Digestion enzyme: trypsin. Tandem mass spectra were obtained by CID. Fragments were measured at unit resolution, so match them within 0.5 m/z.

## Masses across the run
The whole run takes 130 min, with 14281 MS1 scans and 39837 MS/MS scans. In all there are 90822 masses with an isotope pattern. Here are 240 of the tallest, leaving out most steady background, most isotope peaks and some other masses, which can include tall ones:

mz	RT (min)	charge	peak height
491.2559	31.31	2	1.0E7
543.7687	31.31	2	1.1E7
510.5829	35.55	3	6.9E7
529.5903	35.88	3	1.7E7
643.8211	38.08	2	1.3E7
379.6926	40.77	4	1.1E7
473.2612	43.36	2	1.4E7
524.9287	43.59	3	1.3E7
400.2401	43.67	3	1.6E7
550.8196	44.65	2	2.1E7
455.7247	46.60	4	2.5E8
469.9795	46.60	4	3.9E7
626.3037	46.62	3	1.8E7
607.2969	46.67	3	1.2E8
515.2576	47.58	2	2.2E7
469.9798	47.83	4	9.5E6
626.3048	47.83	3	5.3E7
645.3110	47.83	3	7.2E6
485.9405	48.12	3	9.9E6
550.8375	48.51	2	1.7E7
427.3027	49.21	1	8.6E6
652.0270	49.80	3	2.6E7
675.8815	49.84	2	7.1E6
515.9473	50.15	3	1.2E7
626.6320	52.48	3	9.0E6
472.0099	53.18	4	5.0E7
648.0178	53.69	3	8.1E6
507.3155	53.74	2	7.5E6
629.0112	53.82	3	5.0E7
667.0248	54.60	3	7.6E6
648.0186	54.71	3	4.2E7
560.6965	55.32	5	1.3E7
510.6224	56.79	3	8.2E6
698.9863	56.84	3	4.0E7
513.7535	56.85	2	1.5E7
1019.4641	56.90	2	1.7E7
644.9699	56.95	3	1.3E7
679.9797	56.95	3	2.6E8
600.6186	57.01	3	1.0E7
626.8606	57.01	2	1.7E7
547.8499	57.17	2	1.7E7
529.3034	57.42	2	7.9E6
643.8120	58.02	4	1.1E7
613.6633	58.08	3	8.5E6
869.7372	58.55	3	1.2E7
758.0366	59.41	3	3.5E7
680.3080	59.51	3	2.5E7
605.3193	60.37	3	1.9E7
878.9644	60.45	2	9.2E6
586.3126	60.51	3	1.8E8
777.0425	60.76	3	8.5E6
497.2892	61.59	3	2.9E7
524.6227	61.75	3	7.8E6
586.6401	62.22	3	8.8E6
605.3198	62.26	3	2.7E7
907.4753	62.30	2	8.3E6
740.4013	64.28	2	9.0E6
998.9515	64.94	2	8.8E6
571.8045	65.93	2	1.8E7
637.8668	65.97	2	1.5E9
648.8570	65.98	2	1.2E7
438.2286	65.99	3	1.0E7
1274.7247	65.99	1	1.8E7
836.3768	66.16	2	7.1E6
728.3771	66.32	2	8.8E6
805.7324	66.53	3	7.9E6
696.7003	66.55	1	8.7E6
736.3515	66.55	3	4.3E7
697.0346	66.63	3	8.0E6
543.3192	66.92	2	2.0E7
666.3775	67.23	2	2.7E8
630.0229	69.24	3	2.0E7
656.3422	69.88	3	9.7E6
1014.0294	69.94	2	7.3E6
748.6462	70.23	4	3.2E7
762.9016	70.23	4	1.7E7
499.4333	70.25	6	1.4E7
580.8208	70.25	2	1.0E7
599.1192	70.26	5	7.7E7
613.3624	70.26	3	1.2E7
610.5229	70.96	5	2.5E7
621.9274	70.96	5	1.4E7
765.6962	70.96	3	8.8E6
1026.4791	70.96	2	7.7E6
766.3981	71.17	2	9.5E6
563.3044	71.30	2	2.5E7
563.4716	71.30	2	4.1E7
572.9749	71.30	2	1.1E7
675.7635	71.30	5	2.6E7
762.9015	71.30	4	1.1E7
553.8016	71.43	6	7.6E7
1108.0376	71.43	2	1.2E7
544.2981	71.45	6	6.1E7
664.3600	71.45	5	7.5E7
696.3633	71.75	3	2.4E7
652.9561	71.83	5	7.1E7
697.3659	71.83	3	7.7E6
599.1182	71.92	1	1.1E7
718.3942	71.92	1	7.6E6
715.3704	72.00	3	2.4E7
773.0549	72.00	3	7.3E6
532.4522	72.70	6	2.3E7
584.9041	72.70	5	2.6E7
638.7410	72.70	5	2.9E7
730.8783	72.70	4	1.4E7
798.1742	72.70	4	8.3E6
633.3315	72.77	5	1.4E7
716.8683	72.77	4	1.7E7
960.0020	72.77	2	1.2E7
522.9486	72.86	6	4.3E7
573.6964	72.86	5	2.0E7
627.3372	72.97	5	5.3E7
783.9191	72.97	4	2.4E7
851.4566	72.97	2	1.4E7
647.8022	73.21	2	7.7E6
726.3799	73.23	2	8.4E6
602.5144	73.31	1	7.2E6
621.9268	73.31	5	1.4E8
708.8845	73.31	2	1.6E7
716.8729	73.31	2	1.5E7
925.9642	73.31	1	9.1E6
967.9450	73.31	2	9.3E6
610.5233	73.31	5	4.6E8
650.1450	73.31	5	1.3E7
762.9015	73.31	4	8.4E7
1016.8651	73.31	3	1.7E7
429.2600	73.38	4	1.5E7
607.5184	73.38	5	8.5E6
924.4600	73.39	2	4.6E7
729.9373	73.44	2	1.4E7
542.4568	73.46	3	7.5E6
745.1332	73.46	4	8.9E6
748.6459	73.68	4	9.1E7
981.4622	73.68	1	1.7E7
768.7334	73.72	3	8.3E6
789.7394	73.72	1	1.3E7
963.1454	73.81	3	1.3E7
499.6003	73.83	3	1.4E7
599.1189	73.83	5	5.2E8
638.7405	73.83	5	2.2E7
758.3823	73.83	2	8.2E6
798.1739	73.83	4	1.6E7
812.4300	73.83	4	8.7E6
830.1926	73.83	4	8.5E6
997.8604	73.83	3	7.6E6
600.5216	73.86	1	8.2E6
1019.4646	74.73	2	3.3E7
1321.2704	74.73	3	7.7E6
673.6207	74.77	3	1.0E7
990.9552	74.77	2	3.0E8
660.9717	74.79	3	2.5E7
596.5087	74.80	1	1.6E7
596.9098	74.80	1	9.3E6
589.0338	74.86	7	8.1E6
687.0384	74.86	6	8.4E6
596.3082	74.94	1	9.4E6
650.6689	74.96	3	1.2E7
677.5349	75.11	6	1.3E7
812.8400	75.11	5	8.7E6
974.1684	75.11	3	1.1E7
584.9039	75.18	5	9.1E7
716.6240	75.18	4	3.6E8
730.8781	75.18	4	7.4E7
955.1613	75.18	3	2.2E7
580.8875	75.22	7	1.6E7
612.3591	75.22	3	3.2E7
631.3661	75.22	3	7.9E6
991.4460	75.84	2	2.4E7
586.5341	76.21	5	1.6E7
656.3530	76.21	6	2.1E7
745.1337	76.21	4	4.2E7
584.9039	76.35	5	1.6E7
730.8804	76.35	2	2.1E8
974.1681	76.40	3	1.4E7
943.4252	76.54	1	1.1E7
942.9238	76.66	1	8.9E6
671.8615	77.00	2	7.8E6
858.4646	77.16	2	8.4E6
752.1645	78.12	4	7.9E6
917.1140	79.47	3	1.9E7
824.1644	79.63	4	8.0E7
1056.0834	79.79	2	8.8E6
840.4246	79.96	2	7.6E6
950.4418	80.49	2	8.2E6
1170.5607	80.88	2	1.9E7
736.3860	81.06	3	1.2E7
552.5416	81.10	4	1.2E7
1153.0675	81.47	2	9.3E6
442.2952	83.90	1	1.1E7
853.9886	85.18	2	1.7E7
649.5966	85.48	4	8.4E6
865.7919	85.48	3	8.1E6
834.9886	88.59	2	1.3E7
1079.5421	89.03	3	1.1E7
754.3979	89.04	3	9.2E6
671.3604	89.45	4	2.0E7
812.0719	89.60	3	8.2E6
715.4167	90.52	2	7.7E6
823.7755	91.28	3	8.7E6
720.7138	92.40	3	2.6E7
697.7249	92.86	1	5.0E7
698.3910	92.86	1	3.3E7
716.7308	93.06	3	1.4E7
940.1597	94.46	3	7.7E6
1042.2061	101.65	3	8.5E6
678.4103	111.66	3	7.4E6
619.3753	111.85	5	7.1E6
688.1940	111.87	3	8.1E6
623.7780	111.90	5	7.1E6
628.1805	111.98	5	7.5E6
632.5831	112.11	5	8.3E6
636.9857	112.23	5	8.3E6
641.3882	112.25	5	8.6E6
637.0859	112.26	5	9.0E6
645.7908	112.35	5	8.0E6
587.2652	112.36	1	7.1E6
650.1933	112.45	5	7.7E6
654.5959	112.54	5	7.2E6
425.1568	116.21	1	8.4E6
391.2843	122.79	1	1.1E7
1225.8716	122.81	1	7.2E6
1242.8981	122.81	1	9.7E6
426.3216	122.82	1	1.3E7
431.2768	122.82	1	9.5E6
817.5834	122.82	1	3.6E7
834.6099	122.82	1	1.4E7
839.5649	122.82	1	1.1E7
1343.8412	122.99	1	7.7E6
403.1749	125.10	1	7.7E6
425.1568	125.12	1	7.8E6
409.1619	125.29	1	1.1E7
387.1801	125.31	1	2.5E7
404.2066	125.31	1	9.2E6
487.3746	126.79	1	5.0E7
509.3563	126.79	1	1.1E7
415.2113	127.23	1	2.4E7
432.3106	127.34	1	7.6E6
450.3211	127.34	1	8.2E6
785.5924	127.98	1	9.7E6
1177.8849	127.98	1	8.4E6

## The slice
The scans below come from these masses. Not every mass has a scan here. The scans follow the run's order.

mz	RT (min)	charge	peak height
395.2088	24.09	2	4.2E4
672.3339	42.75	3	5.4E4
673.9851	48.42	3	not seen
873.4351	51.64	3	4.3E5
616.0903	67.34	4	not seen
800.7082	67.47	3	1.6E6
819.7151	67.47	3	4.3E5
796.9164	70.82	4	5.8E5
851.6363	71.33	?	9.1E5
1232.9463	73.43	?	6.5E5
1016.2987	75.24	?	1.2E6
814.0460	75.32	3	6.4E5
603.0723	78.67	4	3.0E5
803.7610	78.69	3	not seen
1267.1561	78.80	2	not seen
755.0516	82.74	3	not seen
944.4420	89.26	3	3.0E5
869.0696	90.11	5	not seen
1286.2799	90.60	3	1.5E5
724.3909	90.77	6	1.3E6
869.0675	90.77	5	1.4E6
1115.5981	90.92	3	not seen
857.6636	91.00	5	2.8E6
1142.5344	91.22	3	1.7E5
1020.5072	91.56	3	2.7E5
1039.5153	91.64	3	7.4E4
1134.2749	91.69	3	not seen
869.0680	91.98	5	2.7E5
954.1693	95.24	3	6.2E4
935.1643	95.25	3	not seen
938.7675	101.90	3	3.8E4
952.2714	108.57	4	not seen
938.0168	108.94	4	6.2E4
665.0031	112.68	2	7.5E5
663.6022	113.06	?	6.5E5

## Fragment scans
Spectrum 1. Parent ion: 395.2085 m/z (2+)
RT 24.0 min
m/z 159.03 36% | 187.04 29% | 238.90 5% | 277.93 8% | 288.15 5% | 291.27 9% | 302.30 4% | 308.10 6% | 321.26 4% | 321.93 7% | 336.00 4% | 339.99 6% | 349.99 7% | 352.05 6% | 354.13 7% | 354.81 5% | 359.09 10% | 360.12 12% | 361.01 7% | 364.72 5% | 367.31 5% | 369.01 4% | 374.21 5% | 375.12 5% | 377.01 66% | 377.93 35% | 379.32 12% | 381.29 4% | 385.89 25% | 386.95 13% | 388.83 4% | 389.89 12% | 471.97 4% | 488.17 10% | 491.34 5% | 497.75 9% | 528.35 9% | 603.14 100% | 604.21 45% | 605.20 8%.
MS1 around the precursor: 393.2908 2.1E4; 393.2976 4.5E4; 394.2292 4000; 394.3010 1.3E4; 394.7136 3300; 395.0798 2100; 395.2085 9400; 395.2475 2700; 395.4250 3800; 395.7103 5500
Candidate peptides:
1) SVDEALR (prob. 70%)
Fragment matches: 288.15: y2, 359.09: y3, 488.17: y4, 603.14: y5, 187.04: b2, 159.03: a2, 604.21: y5 isotope

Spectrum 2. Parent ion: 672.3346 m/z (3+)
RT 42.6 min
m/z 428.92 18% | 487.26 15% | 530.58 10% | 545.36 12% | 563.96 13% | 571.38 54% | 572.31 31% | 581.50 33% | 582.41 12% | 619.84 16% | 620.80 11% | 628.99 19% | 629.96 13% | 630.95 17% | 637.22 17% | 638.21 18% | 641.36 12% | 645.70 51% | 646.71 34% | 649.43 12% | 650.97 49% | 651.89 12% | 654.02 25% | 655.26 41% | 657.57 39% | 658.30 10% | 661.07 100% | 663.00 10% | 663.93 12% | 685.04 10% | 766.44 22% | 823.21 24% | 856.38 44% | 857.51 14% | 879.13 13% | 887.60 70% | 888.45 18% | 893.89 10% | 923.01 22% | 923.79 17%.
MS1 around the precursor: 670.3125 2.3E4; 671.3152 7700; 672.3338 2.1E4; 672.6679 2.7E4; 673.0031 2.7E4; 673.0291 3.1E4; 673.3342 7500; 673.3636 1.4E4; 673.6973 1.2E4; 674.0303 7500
Candidate peptides:
1) [+57.0215]-IAELC[+57.0215]DDPKERDDILR (prob. 35%)
Fragment matches: 571.38: y9++, 628.99: y10++, 766.44: y12++, 823.21: y13++, 887.60: y14++, 923.01: y15++, 856.38: b7-H2O, 857.51: b7-H2O isotope

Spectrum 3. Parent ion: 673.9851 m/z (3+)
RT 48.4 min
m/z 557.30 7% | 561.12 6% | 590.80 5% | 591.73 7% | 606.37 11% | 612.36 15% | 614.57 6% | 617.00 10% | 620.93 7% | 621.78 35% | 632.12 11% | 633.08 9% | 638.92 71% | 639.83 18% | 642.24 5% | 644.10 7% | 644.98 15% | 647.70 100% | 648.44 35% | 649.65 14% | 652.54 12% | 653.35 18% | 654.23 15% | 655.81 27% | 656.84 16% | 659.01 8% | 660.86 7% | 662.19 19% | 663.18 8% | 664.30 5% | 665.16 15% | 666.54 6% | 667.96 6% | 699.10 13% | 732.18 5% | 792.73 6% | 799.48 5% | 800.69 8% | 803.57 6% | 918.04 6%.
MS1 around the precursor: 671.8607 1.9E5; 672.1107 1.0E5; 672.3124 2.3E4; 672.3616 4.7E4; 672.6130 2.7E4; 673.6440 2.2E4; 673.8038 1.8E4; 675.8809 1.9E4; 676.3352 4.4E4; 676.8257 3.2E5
Candidate peptides:
1) [+57.0215]-LQRELEDATETADAMNR (prob. 30%)
Fragment matches: 606.37: y5, 662.19: y12++, 557.30: b9++, 621.78: b10++

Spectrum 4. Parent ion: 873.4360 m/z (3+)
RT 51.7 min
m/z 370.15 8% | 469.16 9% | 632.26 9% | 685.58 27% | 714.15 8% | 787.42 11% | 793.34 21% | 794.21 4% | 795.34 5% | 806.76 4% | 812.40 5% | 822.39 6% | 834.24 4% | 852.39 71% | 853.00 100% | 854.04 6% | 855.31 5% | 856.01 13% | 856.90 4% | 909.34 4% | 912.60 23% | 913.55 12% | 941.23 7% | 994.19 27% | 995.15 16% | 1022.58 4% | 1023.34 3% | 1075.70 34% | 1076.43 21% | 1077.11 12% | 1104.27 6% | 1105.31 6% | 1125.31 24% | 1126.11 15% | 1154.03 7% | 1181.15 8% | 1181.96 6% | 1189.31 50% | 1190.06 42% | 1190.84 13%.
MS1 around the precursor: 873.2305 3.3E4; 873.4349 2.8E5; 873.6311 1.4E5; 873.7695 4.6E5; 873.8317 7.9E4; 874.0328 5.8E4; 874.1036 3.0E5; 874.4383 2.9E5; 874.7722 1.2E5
Candidate peptides:
1) [+57.0215]-AIQVYYNPDQPPKPGMIDSATQK (prob. 40%)
Fragment matches: 685.58: y13++, 806.76: y15++, 855.31: y16++, 912.60: y17++, 994.19: y18++, 1075.70: y19++, 1125.31: y20++, 1189.31: y21++, 793.34: y21+++, 370.15: b3, 469.16: b4, 632.26: b5, 795.34: b6, 909.34: b7

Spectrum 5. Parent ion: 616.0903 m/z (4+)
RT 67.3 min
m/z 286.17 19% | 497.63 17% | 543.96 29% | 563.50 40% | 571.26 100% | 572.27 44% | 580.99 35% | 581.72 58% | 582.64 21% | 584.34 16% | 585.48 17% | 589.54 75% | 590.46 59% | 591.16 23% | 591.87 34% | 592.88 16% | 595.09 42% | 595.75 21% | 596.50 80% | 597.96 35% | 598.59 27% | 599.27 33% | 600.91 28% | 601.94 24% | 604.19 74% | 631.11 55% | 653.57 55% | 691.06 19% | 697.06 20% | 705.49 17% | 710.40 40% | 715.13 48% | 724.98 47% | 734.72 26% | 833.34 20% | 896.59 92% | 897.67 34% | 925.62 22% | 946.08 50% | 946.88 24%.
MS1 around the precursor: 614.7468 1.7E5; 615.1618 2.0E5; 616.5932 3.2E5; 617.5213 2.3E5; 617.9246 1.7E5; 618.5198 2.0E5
Candidate peptides:
1) [+57.0215]-ARDIVPGDIVEVAVGDKVPADLR (prob. 35%)
Fragment matches: 571.26: y5, 286.17: y5++, 734.72: y14++, 925.62: y18++, 497.63: b9++, 697.06: b13++, 896.59: b17++, 946.08: b18++, 631.11: b18+++, 584.34: a5, 572.27: y5 isotope

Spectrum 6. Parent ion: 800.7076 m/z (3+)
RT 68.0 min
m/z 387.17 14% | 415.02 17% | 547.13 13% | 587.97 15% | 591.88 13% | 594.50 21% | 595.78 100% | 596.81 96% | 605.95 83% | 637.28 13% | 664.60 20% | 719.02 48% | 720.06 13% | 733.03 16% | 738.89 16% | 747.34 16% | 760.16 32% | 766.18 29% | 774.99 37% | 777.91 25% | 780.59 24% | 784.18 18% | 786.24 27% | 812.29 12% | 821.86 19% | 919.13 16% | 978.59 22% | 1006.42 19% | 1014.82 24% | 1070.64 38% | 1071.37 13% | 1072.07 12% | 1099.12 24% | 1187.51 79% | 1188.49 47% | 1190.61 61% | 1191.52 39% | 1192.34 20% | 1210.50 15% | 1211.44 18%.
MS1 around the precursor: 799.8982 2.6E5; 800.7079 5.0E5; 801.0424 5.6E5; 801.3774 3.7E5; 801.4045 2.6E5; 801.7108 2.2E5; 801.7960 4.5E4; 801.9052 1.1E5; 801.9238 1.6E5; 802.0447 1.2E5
Candidate peptides:
1) SQHVQVEEGSEPDAFWEALGGK (prob. 90%)
Fragment matches: 760.16: y7, 1190.61: y11, 595.78: y11++, 1210.50: b11, 605.95: b11++, 747.34: b14++, 1070.64: b19++, 1099.12: b20++, 978.59: y9 or b17++, 1191.52: y11 isotope

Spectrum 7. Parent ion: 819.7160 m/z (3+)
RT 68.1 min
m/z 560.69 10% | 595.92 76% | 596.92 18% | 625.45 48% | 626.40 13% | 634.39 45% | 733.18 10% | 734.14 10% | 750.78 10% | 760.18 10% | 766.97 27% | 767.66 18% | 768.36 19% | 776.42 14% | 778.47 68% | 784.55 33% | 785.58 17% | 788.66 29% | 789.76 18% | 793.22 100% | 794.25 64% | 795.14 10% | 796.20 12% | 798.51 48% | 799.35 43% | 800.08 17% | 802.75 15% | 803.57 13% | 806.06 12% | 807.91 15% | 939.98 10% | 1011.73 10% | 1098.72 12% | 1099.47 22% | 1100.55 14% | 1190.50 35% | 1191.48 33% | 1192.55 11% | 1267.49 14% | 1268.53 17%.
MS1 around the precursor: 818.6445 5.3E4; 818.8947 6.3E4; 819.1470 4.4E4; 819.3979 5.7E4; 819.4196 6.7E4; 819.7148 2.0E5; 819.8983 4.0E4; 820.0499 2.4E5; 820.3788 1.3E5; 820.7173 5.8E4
Candidate peptides: no reliable match

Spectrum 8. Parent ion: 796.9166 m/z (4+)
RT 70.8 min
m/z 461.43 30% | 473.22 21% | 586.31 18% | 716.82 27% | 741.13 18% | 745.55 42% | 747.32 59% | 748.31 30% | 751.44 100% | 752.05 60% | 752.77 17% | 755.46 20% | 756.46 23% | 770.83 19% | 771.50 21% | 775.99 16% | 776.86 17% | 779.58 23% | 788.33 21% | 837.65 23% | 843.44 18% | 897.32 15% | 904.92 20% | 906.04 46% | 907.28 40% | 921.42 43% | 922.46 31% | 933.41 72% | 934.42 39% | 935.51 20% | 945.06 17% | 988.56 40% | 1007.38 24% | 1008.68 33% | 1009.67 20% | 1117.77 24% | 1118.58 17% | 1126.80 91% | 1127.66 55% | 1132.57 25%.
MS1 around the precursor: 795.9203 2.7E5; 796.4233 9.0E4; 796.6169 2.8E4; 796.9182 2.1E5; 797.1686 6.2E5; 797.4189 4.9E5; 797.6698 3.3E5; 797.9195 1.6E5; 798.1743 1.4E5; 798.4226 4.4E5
Candidate peptides:
1) RYGLGSLWPGSSLHTQFQFTPTHLGLQR (prob. 90%)
Fragment matches: 473.22: y4, 586.31: y5, 921.42: y8, 461.43: y8++, 837.65: y14++, 906.04: y15++, 1126.80: y20++, 751.44: y20+++, 747.32: b7, 933.41: b8, 756.46: b14++, 1008.68: b18++, 1132.57: b20++, 755.46: b20+++, 904.92: b24+++, 748.31: b7 isotope, 922.46: y8 isotope, 934.42: b8 isotope

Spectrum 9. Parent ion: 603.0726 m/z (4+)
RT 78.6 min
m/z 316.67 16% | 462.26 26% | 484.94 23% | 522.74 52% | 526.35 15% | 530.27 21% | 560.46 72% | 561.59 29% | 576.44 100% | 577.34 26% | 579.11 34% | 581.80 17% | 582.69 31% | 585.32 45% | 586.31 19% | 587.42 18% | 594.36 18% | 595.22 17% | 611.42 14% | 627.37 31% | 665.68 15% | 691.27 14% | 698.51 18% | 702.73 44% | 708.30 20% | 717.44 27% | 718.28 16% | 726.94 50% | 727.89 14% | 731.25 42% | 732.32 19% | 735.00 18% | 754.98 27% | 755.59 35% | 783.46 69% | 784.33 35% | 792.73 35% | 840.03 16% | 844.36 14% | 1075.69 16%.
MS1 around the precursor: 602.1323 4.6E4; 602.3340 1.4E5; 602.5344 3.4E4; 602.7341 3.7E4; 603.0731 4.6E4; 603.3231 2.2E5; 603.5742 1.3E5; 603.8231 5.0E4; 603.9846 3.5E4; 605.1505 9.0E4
Candidate peptides:
1) RHENSSLVQAVC[+57.0215]ALLNSGGGVIK (prob. 99%)
Fragment matches: 530.27: y6, 731.25: y8, 844.36: y9, 462.26: b8++, 526.35: b9++, 611.42: b11++, 691.27: b12++, 726.94: b13++, 783.46: b14++, 522.74: b14+++, 840.03: b15++, 560.46: b15+++, 627.37: b17+++, 665.68: b19+++, 1075.69: b21++, 735.00: y15-H2O++, 732.32: y8 isotope

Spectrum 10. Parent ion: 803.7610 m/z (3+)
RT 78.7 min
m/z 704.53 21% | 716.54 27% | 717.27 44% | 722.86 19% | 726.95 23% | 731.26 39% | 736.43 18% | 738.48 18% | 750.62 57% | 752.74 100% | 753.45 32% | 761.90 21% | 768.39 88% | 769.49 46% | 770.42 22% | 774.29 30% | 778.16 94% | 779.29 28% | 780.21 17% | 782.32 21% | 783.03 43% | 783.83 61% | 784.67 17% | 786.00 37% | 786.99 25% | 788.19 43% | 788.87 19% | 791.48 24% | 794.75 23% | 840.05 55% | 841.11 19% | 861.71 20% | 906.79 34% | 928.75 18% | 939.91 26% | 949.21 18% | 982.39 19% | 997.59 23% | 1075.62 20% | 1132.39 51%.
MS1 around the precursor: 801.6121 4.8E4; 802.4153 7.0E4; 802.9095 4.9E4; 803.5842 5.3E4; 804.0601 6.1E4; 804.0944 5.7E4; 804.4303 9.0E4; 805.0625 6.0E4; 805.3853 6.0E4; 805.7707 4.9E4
The same neutral mass as scan 9, in a different charge state and at about the same time. Recurring here: scan 9's b13++, b14++, b15++, b21++ and y8.
Candidate peptides:
1) RHENSSLVQAVC[+57.0215]ALLNSGGGVIK (prob. 90%)
Fragment matches: 731.26: y8, 726.95: b13++, 783.83: b14++, 840.05: b15++, 997.59: b19++, 1075.62: b21++, 1132.39: b22++

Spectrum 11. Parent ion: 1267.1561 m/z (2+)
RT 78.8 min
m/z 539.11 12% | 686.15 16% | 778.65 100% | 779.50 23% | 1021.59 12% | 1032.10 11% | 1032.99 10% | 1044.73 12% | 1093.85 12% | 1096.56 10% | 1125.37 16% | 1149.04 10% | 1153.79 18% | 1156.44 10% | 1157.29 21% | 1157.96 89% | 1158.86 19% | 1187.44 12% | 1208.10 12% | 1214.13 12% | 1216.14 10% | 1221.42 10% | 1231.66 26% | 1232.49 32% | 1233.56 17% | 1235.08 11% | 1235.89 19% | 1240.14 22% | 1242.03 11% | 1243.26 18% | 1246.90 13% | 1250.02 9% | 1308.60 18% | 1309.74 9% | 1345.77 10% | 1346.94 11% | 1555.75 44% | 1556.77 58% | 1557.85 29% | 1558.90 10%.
Candidate peptides:
1) FIQAWQSLPDFGISYVMVRFK as its M+1 isotope (prob. 20%)
2) FIQAWQ[+0.9840]SLPDFGISYVMVRFK (prob. 5%)
3) FIQ[+0.9840]AWQSLPDFGISYVMVRFK (prob. 5%)
Fragment matches, taking the likeliest candidate: 1346.94: y11

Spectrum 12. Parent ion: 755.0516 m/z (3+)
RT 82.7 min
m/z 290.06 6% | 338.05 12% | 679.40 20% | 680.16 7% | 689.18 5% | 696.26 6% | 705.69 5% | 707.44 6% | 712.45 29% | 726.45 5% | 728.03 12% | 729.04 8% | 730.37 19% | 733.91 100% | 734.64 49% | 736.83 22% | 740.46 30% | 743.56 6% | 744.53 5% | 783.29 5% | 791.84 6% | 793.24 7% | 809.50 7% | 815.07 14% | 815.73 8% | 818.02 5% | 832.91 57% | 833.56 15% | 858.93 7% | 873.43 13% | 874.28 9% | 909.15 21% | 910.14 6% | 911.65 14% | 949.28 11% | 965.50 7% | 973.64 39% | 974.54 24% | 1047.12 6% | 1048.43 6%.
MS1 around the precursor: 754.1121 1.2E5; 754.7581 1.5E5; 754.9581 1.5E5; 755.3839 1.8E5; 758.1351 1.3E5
Candidate peptides:
1) [+57.0215]-LFEAEEQDLFRDIQSLPR (prob. 35%)
Fragment matches: 873.43: y14++, 909.15: y15++, 973.64: y16++, 1047.12: y17++, 290.06: a2

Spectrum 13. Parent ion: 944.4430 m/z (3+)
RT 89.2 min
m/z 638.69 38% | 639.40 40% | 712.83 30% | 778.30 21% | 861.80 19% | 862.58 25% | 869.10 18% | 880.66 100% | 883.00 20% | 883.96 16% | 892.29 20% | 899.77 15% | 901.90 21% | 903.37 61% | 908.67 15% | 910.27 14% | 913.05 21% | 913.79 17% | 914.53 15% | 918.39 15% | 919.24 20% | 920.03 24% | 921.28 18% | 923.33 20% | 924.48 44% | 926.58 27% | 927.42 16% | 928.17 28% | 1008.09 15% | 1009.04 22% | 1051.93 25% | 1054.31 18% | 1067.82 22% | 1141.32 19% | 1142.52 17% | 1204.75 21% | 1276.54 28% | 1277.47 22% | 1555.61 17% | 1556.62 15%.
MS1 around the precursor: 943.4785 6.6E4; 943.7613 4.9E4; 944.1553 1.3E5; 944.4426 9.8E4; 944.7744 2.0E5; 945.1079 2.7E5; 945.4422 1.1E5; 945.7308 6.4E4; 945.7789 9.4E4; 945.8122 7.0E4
Candidate peptides:
1) QLGESFSGIYC[+57.0215]SLLPLGC[+57.0215]WSADSQR (prob. 60%)
Fragment matches: 1009.04: y8, 1276.54: y11, 638.69: y11++, 919.24: b9, 1555.61: b14, 712.83: b13-H2O++, 778.30: b14++ or a8, 1277.47: y11 isotope, 1556.62: b14 isotope

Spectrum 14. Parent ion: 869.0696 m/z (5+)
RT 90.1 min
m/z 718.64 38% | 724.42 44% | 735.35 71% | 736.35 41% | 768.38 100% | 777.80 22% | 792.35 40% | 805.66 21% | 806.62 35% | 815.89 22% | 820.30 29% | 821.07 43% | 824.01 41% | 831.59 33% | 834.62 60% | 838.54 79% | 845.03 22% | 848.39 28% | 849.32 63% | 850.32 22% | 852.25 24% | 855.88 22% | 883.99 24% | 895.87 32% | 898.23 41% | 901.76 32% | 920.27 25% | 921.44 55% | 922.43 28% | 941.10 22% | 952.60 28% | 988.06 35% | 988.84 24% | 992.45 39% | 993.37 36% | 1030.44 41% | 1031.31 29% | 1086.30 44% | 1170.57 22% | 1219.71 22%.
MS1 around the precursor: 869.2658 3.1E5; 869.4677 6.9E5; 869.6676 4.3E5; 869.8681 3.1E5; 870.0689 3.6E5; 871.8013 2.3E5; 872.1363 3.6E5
Candidate peptides:
1) LLSHC[+57.0215]LLVTLASH[+57.0215]HPADFTPAVHASLDKFLASVSTVLTSK (prob. 10%)
2) LLSHC[+57.0215]LLVTLASHH[+57.0215]PADFTPAVHASLDKFLASVSTVLTSK (prob. 10%)
3) [+57.0215]-LLSHC[+57.0215]LLVTLASHHPADFTPAVHASLDKFLASVSTVLTSK (prob. 10%)
These differ only in where the modification sits.
Fragment matches, taking the likeliest candidate: 735.35: y7, 834.62: y8, 921.44: y9, 992.45: y10, 848.39: y16++, 883.99: y17++, 952.60: y18++, 901.76: y26+++, 1219.71: b22++, 988.06: b27+++, 724.42: b6 or y21+++, 1086.30: y21++ or b19++, 736.35: y7 isotope, 922.43: y9 isotope

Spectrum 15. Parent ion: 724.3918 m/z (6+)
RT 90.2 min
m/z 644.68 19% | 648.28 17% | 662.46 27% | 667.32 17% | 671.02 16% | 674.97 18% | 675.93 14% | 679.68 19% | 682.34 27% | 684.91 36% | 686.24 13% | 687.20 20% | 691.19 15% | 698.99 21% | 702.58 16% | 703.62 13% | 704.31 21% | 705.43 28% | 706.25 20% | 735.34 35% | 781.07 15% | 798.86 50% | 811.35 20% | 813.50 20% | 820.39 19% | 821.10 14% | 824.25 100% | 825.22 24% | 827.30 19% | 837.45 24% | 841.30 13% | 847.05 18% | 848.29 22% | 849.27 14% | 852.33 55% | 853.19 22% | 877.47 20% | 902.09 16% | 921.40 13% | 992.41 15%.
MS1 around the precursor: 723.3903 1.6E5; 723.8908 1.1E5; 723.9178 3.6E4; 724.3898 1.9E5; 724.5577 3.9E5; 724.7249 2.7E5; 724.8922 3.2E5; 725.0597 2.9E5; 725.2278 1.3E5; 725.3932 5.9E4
Candidate peptides:
1) [+57.0215]-LLSHC[+57.0215]LLVTLASHHPADFTPAVHASLDKFLASVSTVLTSK (prob. 5%)
2) LLSHC[+57.0215]LLVTLASH[+57.0215]HPADFTPAVHASLDKFLASVSTVLTSK (prob. 5%)
3) LLSHC[+57.0215]LLVTLASH[+57.0215]HPADFTPAVHASLDKFIASVSTVLTSK (prob. 5%)
4) LLSHC[+57.0215]LLVTLASHH[+57.0215]PADFTPAVHASLDKFLASVSTVLTSK (prob. 5%)
Fragment matches, taking the likeliest candidate: 648.28: y6, 735.34: y7, 921.40: y9

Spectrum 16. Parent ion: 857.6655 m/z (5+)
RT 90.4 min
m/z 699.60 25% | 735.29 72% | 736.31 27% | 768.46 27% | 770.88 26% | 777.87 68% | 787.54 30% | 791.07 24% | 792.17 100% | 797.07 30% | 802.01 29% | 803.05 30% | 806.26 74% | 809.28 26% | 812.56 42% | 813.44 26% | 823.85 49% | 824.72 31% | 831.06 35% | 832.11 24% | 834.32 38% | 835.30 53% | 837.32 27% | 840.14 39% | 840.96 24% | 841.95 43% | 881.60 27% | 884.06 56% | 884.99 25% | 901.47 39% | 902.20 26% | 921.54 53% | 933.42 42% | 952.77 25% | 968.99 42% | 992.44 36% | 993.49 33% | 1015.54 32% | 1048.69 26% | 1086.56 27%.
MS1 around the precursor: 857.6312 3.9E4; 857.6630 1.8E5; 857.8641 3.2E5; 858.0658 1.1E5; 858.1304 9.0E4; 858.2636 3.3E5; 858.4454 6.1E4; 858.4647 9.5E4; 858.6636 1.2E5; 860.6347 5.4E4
Candidate peptides:
1) LLSHC[+57.0215]LLVTLASHHPADFTPAVHASLDKFLASVSTVLTSK (prob. 45%)
2) LLSHC[+57.0215]LLVTLASHHPADFTPAVHASLDKFIASVSTVLTSK (prob. 45%)
I/L variants: identical fragment masses.
Fragment matches, taking the likeliest candidate: 735.29: y7, 834.32: y8, 921.54: y9, 992.44: y10, 837.32: b7, 933.42: b17++, 736.31: y7 isotope

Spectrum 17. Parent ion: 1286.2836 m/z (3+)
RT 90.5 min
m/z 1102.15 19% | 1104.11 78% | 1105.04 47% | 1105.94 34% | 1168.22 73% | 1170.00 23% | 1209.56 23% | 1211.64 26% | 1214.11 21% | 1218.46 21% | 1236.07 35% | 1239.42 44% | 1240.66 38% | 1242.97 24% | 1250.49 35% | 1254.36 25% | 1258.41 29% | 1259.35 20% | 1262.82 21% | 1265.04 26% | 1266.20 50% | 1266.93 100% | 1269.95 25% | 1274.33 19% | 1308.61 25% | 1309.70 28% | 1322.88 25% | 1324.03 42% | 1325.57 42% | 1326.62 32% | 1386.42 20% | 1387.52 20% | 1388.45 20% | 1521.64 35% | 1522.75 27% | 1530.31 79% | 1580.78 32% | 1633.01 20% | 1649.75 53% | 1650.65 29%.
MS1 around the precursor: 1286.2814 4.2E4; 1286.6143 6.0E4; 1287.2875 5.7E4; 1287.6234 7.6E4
Candidate peptides:
1) ELETVRELLENPVQPINDMSYFGC[+57.0215]LDSVMENSK (prob. 55%)
2) QLETVRELLENPVQPINDMSYFGC[+57.0215]LDSVMENSK as its M+1 isotope (prob. 5%)
Another sequence also explains some of the peaks.
Fragment matches, taking the likeliest candidate: 1239.42: y11, 1386.42: y12, 1104.11: y19++, 1168.22: y20++, 1266.20: y22++, 1322.88: y23++, 1387.52: y24++, 1236.07: b21++, 1309.70: b22++, 1308.61: b11-H2O, 1102.15: b19-H2O++

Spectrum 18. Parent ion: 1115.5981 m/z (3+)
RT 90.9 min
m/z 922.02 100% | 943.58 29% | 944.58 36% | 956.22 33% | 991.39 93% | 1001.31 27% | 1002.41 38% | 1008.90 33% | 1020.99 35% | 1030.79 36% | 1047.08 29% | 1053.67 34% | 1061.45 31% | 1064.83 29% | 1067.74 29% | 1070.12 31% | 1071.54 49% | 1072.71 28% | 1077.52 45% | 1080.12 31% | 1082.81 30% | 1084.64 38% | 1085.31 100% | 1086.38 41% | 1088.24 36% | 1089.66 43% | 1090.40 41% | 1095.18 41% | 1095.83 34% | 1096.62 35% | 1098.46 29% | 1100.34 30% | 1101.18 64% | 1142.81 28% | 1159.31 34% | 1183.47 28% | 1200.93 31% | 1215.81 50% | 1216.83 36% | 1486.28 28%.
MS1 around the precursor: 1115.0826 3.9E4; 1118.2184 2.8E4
Candidate peptides: unidentified

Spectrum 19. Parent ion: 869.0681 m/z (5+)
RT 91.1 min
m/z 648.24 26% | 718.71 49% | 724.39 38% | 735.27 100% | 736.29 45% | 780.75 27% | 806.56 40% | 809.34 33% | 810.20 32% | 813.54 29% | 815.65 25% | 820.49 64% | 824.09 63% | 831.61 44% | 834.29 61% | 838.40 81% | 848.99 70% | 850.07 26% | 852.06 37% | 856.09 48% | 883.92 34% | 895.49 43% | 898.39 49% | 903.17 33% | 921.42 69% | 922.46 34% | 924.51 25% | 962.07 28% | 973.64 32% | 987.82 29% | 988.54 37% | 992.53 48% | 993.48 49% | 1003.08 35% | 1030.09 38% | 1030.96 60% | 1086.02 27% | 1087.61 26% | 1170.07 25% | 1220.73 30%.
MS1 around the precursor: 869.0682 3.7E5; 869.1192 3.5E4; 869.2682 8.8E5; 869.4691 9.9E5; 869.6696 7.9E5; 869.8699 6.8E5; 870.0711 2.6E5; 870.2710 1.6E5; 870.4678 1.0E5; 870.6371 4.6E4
Candidate peptides:
1) LLSHC[+57.0215]LLVTLASH[+57.0215]HPADFTPAVHASLDKFLASVSTVLTSK (prob. 10%)
2) LLSHC[+57.0215]LLVTLASH[+57.0215]HPADFTPAVHASLDKFIASVSTVLTSK (prob. 10%)
3) LLSHC[+57.0215]LLVTLASHH[+57.0215]PADFTPAVHASLDKFLASVSTVLTSK (prob. 10%)
4) [+57.0215]-LLSHC[+57.0215]LLVTLASHHPADFTPAVHASLDKFLASVSTVLTSK (prob. 5%)
Fragment matches, taking the likeliest candidate: 648.24: y6, 735.27: y7, 834.29: y8, 921.42: y9, 992.53: y10, 724.39: b6, 820.49: b14++, 962.07: b17++, 780.75: b21+++, 813.54: b22+++, 987.82: b27+++, 1087.61: y11-H2O, 1086.02: y21++ or b19++, 1170.07: b21++ or b32+++, 736.29: y7 isotope, 922.46: y9 isotope

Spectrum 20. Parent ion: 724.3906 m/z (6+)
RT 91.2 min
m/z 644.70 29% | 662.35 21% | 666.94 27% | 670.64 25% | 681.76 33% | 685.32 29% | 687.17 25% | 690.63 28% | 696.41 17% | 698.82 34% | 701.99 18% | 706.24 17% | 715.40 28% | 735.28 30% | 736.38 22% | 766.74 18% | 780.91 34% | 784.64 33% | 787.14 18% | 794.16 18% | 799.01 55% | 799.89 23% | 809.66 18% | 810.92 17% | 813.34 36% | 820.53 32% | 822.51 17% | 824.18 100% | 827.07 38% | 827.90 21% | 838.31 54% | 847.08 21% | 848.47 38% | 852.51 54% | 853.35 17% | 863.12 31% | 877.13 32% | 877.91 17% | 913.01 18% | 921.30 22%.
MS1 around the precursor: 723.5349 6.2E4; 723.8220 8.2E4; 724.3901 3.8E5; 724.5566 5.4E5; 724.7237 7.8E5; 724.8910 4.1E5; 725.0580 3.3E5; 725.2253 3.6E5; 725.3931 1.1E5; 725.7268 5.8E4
Candidate peptides:
1) [+57.0215]-LLSHC[+57.0215]LLVTLASHHPADFTPAVHASLDKFLASVSTVLTSK (prob. 10%)
2) [+57.0215]-LLSHC[+57.0215]LLVTLASHHPADFTPAVHASLDKFIASVSTVLTSK (prob. 10%)
I/L variants: identical fragment masses.
Fragment matches, taking the likeliest candidate: 735.28: y7, 921.30: y9, 820.53: b14++

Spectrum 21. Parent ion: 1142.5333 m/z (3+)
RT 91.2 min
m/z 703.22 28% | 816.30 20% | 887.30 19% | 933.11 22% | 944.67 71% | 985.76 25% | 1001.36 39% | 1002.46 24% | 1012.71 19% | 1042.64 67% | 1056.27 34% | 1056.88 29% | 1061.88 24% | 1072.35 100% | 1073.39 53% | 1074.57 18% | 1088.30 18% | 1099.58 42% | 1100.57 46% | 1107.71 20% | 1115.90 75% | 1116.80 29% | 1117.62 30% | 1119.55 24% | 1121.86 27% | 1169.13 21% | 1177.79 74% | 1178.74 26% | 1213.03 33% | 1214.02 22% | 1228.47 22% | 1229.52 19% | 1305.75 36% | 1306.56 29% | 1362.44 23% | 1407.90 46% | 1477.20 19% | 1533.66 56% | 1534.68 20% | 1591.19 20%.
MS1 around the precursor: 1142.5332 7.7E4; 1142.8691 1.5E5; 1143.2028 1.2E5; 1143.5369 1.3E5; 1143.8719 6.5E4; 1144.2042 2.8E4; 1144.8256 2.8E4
Candidate peptides: no reliable match

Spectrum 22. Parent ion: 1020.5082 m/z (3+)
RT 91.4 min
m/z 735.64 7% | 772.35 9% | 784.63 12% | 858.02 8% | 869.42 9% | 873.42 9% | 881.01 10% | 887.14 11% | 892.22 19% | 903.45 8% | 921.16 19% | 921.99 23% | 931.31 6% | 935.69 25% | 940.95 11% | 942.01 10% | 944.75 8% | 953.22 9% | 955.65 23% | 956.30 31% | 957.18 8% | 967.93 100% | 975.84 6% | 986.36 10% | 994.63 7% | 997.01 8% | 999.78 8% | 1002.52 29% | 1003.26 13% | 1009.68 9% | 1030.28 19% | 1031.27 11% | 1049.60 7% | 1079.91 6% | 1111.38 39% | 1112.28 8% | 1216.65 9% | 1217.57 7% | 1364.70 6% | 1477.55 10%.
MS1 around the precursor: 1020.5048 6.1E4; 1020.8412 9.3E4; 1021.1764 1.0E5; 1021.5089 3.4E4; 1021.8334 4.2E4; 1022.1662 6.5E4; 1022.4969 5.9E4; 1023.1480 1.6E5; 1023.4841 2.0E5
Candidate peptides:
1) KEAVGDDESVPENVLNFDDLTADALAALK (prob. 90%)
Fragment matches: 772.35: y8, 873.42: y9, 986.36: y10, 1216.65: y12, 1477.55: y14, 931.31: b9, 1030.28: b10, 735.64: b14++, 1031.27: b10 isotope, 1217.57: y12 isotope

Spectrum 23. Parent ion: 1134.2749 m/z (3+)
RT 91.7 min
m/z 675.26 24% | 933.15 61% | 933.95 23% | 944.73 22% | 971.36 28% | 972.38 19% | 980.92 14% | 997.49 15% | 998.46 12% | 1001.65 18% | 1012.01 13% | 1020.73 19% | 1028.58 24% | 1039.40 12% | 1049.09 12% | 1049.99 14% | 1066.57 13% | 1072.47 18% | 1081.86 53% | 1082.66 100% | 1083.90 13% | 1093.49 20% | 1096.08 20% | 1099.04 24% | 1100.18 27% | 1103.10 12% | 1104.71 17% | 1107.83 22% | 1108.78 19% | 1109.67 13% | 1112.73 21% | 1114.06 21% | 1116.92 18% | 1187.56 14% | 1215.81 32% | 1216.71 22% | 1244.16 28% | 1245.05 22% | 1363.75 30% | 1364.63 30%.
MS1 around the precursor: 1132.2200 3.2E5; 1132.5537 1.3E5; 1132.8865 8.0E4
Candidate peptides: unknown

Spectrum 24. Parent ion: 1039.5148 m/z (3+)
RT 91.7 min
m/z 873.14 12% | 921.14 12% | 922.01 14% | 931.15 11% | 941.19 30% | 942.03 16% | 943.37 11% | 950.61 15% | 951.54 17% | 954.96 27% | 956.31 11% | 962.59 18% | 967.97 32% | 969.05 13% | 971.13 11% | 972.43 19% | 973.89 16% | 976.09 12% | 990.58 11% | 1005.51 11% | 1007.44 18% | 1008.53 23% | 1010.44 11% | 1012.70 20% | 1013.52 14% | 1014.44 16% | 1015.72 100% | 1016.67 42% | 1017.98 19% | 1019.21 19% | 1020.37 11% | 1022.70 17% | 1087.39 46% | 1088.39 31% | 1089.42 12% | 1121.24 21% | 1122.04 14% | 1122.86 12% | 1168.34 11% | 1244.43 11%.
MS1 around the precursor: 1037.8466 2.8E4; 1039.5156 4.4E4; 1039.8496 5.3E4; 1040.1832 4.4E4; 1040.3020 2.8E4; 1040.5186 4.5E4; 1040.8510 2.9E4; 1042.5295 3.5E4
Candidate peptides:
1) [+57.0215]-KEAVGDDESVPENVLNFDDLTADALAALK (prob. 25%)
Fragment matches: 1015.72: y19++, 1087.39: b10, 1008.53: b18++, 1088.39: b10 isotope

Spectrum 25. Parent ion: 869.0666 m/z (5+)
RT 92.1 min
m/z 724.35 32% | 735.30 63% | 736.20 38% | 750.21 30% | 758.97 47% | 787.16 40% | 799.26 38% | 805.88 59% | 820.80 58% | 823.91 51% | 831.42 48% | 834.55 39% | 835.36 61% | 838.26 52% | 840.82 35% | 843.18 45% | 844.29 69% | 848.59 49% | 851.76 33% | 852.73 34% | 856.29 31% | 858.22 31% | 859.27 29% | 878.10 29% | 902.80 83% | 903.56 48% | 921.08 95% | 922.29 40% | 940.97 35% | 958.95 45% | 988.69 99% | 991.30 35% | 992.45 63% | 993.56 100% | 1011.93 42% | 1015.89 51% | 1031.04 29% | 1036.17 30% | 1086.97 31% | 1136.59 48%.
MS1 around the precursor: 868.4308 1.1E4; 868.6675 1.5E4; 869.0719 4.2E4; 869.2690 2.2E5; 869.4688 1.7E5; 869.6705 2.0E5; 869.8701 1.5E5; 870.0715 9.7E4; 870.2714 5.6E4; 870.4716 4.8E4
Candidate peptides: no peptide assigned

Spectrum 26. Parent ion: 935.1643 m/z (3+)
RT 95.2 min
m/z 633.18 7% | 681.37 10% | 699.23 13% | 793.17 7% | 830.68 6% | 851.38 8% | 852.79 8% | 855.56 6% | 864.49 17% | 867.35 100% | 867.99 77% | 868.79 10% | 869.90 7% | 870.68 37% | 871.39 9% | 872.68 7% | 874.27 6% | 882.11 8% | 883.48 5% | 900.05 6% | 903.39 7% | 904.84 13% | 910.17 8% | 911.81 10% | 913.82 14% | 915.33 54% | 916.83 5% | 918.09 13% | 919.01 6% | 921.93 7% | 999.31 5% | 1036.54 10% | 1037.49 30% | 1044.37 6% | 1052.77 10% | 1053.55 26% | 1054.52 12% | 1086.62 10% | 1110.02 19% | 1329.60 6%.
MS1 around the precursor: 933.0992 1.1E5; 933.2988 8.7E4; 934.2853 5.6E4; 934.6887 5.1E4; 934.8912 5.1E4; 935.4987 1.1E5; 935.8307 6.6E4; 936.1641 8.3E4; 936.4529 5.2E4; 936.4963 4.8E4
Candidate peptides:
1) GASLSGLLPAQTSLEYALLDAVTQQEK (prob. 60%)
Fragment matches: 633.18: y5, 918.09: y8, 904.84: y16++, 1052.77: y19++, 1110.02: y20++, 699.23: b8, 867.35: b10, 1036.54: b21++, 919.01: y8 isotope

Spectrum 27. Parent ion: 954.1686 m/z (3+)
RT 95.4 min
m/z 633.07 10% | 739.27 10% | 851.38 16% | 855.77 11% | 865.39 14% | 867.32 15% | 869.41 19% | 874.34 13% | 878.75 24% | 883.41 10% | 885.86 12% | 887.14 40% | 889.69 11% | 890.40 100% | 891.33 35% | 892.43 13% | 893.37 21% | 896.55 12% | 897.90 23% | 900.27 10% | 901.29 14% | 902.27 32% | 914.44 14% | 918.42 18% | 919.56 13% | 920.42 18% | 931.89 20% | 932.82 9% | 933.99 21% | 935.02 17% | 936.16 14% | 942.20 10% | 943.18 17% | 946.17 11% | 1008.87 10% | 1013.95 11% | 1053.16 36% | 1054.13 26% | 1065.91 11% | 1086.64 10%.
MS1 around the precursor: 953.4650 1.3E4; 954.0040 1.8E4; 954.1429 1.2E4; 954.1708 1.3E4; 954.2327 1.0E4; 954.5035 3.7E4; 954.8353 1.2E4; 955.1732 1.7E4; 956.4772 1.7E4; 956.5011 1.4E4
Candidate peptides:
1) [+57.0215]-GASLSGLLPAQTSLEYALLDAVTQQEK (prob. 35%)
Fragment matches: 918.42: y8, 1053.16: y19++

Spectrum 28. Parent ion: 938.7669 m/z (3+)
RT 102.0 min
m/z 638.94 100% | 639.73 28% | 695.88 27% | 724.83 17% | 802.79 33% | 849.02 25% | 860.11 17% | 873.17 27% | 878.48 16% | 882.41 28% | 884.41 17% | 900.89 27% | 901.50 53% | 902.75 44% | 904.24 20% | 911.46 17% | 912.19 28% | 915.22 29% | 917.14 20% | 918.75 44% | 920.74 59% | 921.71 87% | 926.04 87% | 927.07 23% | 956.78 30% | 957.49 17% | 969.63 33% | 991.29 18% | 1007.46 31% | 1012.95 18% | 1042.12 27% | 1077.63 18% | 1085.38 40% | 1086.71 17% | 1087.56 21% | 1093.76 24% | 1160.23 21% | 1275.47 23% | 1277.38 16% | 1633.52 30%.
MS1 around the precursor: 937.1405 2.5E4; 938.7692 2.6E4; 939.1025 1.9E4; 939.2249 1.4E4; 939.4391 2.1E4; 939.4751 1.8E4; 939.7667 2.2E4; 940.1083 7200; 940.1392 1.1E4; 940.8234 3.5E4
Candidate peptides:
1) [-17.0265]-QLGESFSGIYC[+57.0215]SLLPLGC[+57.0215]WSADSQR (prob. 60%)
Fragment matches: 638.94: y11++, 956.78: y16++, 1042.12: y18++, 1085.38: y19++, 991.29: y8-H2O, 884.41: b9-H2O

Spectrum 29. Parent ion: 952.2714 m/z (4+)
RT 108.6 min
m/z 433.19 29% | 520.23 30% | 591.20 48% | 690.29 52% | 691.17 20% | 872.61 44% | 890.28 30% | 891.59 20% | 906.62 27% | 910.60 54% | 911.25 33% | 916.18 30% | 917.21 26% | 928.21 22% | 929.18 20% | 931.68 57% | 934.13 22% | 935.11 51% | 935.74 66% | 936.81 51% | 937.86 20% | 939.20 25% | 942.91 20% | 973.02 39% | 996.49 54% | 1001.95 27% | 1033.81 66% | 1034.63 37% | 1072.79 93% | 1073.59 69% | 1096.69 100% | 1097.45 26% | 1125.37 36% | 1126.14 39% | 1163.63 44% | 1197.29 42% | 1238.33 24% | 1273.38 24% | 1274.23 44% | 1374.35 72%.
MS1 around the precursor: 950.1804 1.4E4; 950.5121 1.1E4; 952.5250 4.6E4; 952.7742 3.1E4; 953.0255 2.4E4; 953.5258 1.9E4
Candidate peptides: unknown

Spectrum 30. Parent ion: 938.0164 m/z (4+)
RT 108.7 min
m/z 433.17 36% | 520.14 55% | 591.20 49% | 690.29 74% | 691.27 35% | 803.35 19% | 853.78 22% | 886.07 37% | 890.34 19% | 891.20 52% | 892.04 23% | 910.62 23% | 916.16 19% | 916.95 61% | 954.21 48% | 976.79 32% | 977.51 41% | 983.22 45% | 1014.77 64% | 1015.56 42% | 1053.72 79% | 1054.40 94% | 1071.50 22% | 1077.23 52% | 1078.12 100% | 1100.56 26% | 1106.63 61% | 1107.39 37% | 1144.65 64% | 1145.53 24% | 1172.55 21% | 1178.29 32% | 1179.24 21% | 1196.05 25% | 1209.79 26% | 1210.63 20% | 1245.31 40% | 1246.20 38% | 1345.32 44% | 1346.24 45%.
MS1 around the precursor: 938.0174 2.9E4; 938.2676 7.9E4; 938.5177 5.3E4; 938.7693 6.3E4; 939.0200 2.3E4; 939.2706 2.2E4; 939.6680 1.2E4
Candidate peptides:
1) APSQLALFSVSDKTGLVEFARSLASLGLSLVASGGTAK (prob. 90%)
Fragment matches: 433.17: y5, 520.14: y6, 591.20: y7, 690.29: y8, 803.35: y9, 890.34: y10, 1209.79: b23++, 1245.31: b24++, 1345.32: b26++, 916.16: b27+++, 1053.72: b31+++, 1077.23: b32+++, 1178.29: b36+++, 1071.50: b32-H2O+++ or b32-NH3+++, 691.27: y8 isotope

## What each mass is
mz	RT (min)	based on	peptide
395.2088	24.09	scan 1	SVDEALR (uncertain)
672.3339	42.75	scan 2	[+57.0215]-IAELC[+57.0215]DDPKERDDILR (only a guess)
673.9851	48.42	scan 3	[+57.0215]-LQRELEDATETADAMNR (only a guess)
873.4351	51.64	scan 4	[+57.0215]-AIQVYYNPDQPPKPGMIDSATQK (only a guess)
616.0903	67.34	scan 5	[+57.0215]-ARDIVPGDIVEVAVGDKVPADLR (only a guess)
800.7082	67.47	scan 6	SQHVQVEEGSEPDAFWEALGGK
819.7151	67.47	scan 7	not assigned
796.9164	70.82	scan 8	RYGLGSLWPGSSLHTQFQFTPTHLGLQR
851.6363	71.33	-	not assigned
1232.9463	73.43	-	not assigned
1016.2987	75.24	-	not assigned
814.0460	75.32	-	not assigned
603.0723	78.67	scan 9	RHENSSLVQAVC[+57.0215]ALLNSGGGVIK
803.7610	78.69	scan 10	RHENSSLVQAVC[+57.0215]ALLNSGGGVIK
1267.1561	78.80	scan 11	FIQAWQSLPDFGISYVMVRFK as its M+1 isotope (only a guess)
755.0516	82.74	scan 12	[+57.0215]-LFEAEEQDLFRDIQSLPR (only a guess)
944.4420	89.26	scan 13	QLGESFSGIYC[+57.0215]SLLPLGC[+57.0215]WSADSQR (uncertain)
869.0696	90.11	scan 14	LLSHC[+57.0215]LLVTLASH[+57.0215]HPADFTPAVHASLDKFLASVSTVLTSK (only a guess)
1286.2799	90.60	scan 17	ELETVRELLENPVQPINDMSYFGC[+57.0215]LDSVMENSK (uncertain)
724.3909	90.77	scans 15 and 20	[+57.0215]-LLSHC[+57.0215]LLVTLASHHPADFTPAVHASLDKFLASVSTVLTSK (only a guess)
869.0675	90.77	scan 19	LLSHC[+57.0215]LLVTLASH[+57.0215]HPADFTPAVHASLDKFLASVSTVLTSK (only a guess)
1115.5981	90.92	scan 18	not assigned
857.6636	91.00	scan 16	LLSHC[+57.0215]LLVTLASHHPADFTPAVHASLDKFLASVSTVLTSK (I or L uncertain)
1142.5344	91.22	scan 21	not assigned
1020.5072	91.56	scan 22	KEAVGDDESVPENVLNFDDLTADALAALK
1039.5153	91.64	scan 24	[+57.0215]-KEAVGDDESVPENVLNFDDLTADALAALK (only a guess)
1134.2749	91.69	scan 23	not assigned
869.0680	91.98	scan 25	not assigned
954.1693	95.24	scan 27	[+57.0215]-GASLSGLLPAQTSLEYALLDAVTQQEK (only a guess)
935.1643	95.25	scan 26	GASLSGLLPAQTSLEYALLDAVTQQEK (uncertain)
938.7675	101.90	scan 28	[-17.0265]-QLGESFSGIYC[+57.0215]SLLPLGC[+57.0215]WSADSQR (uncertain)
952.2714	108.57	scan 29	not assigned
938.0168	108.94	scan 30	APSQLALFSVSDKTGLVEFARSLASLGLSLVASGGTAK
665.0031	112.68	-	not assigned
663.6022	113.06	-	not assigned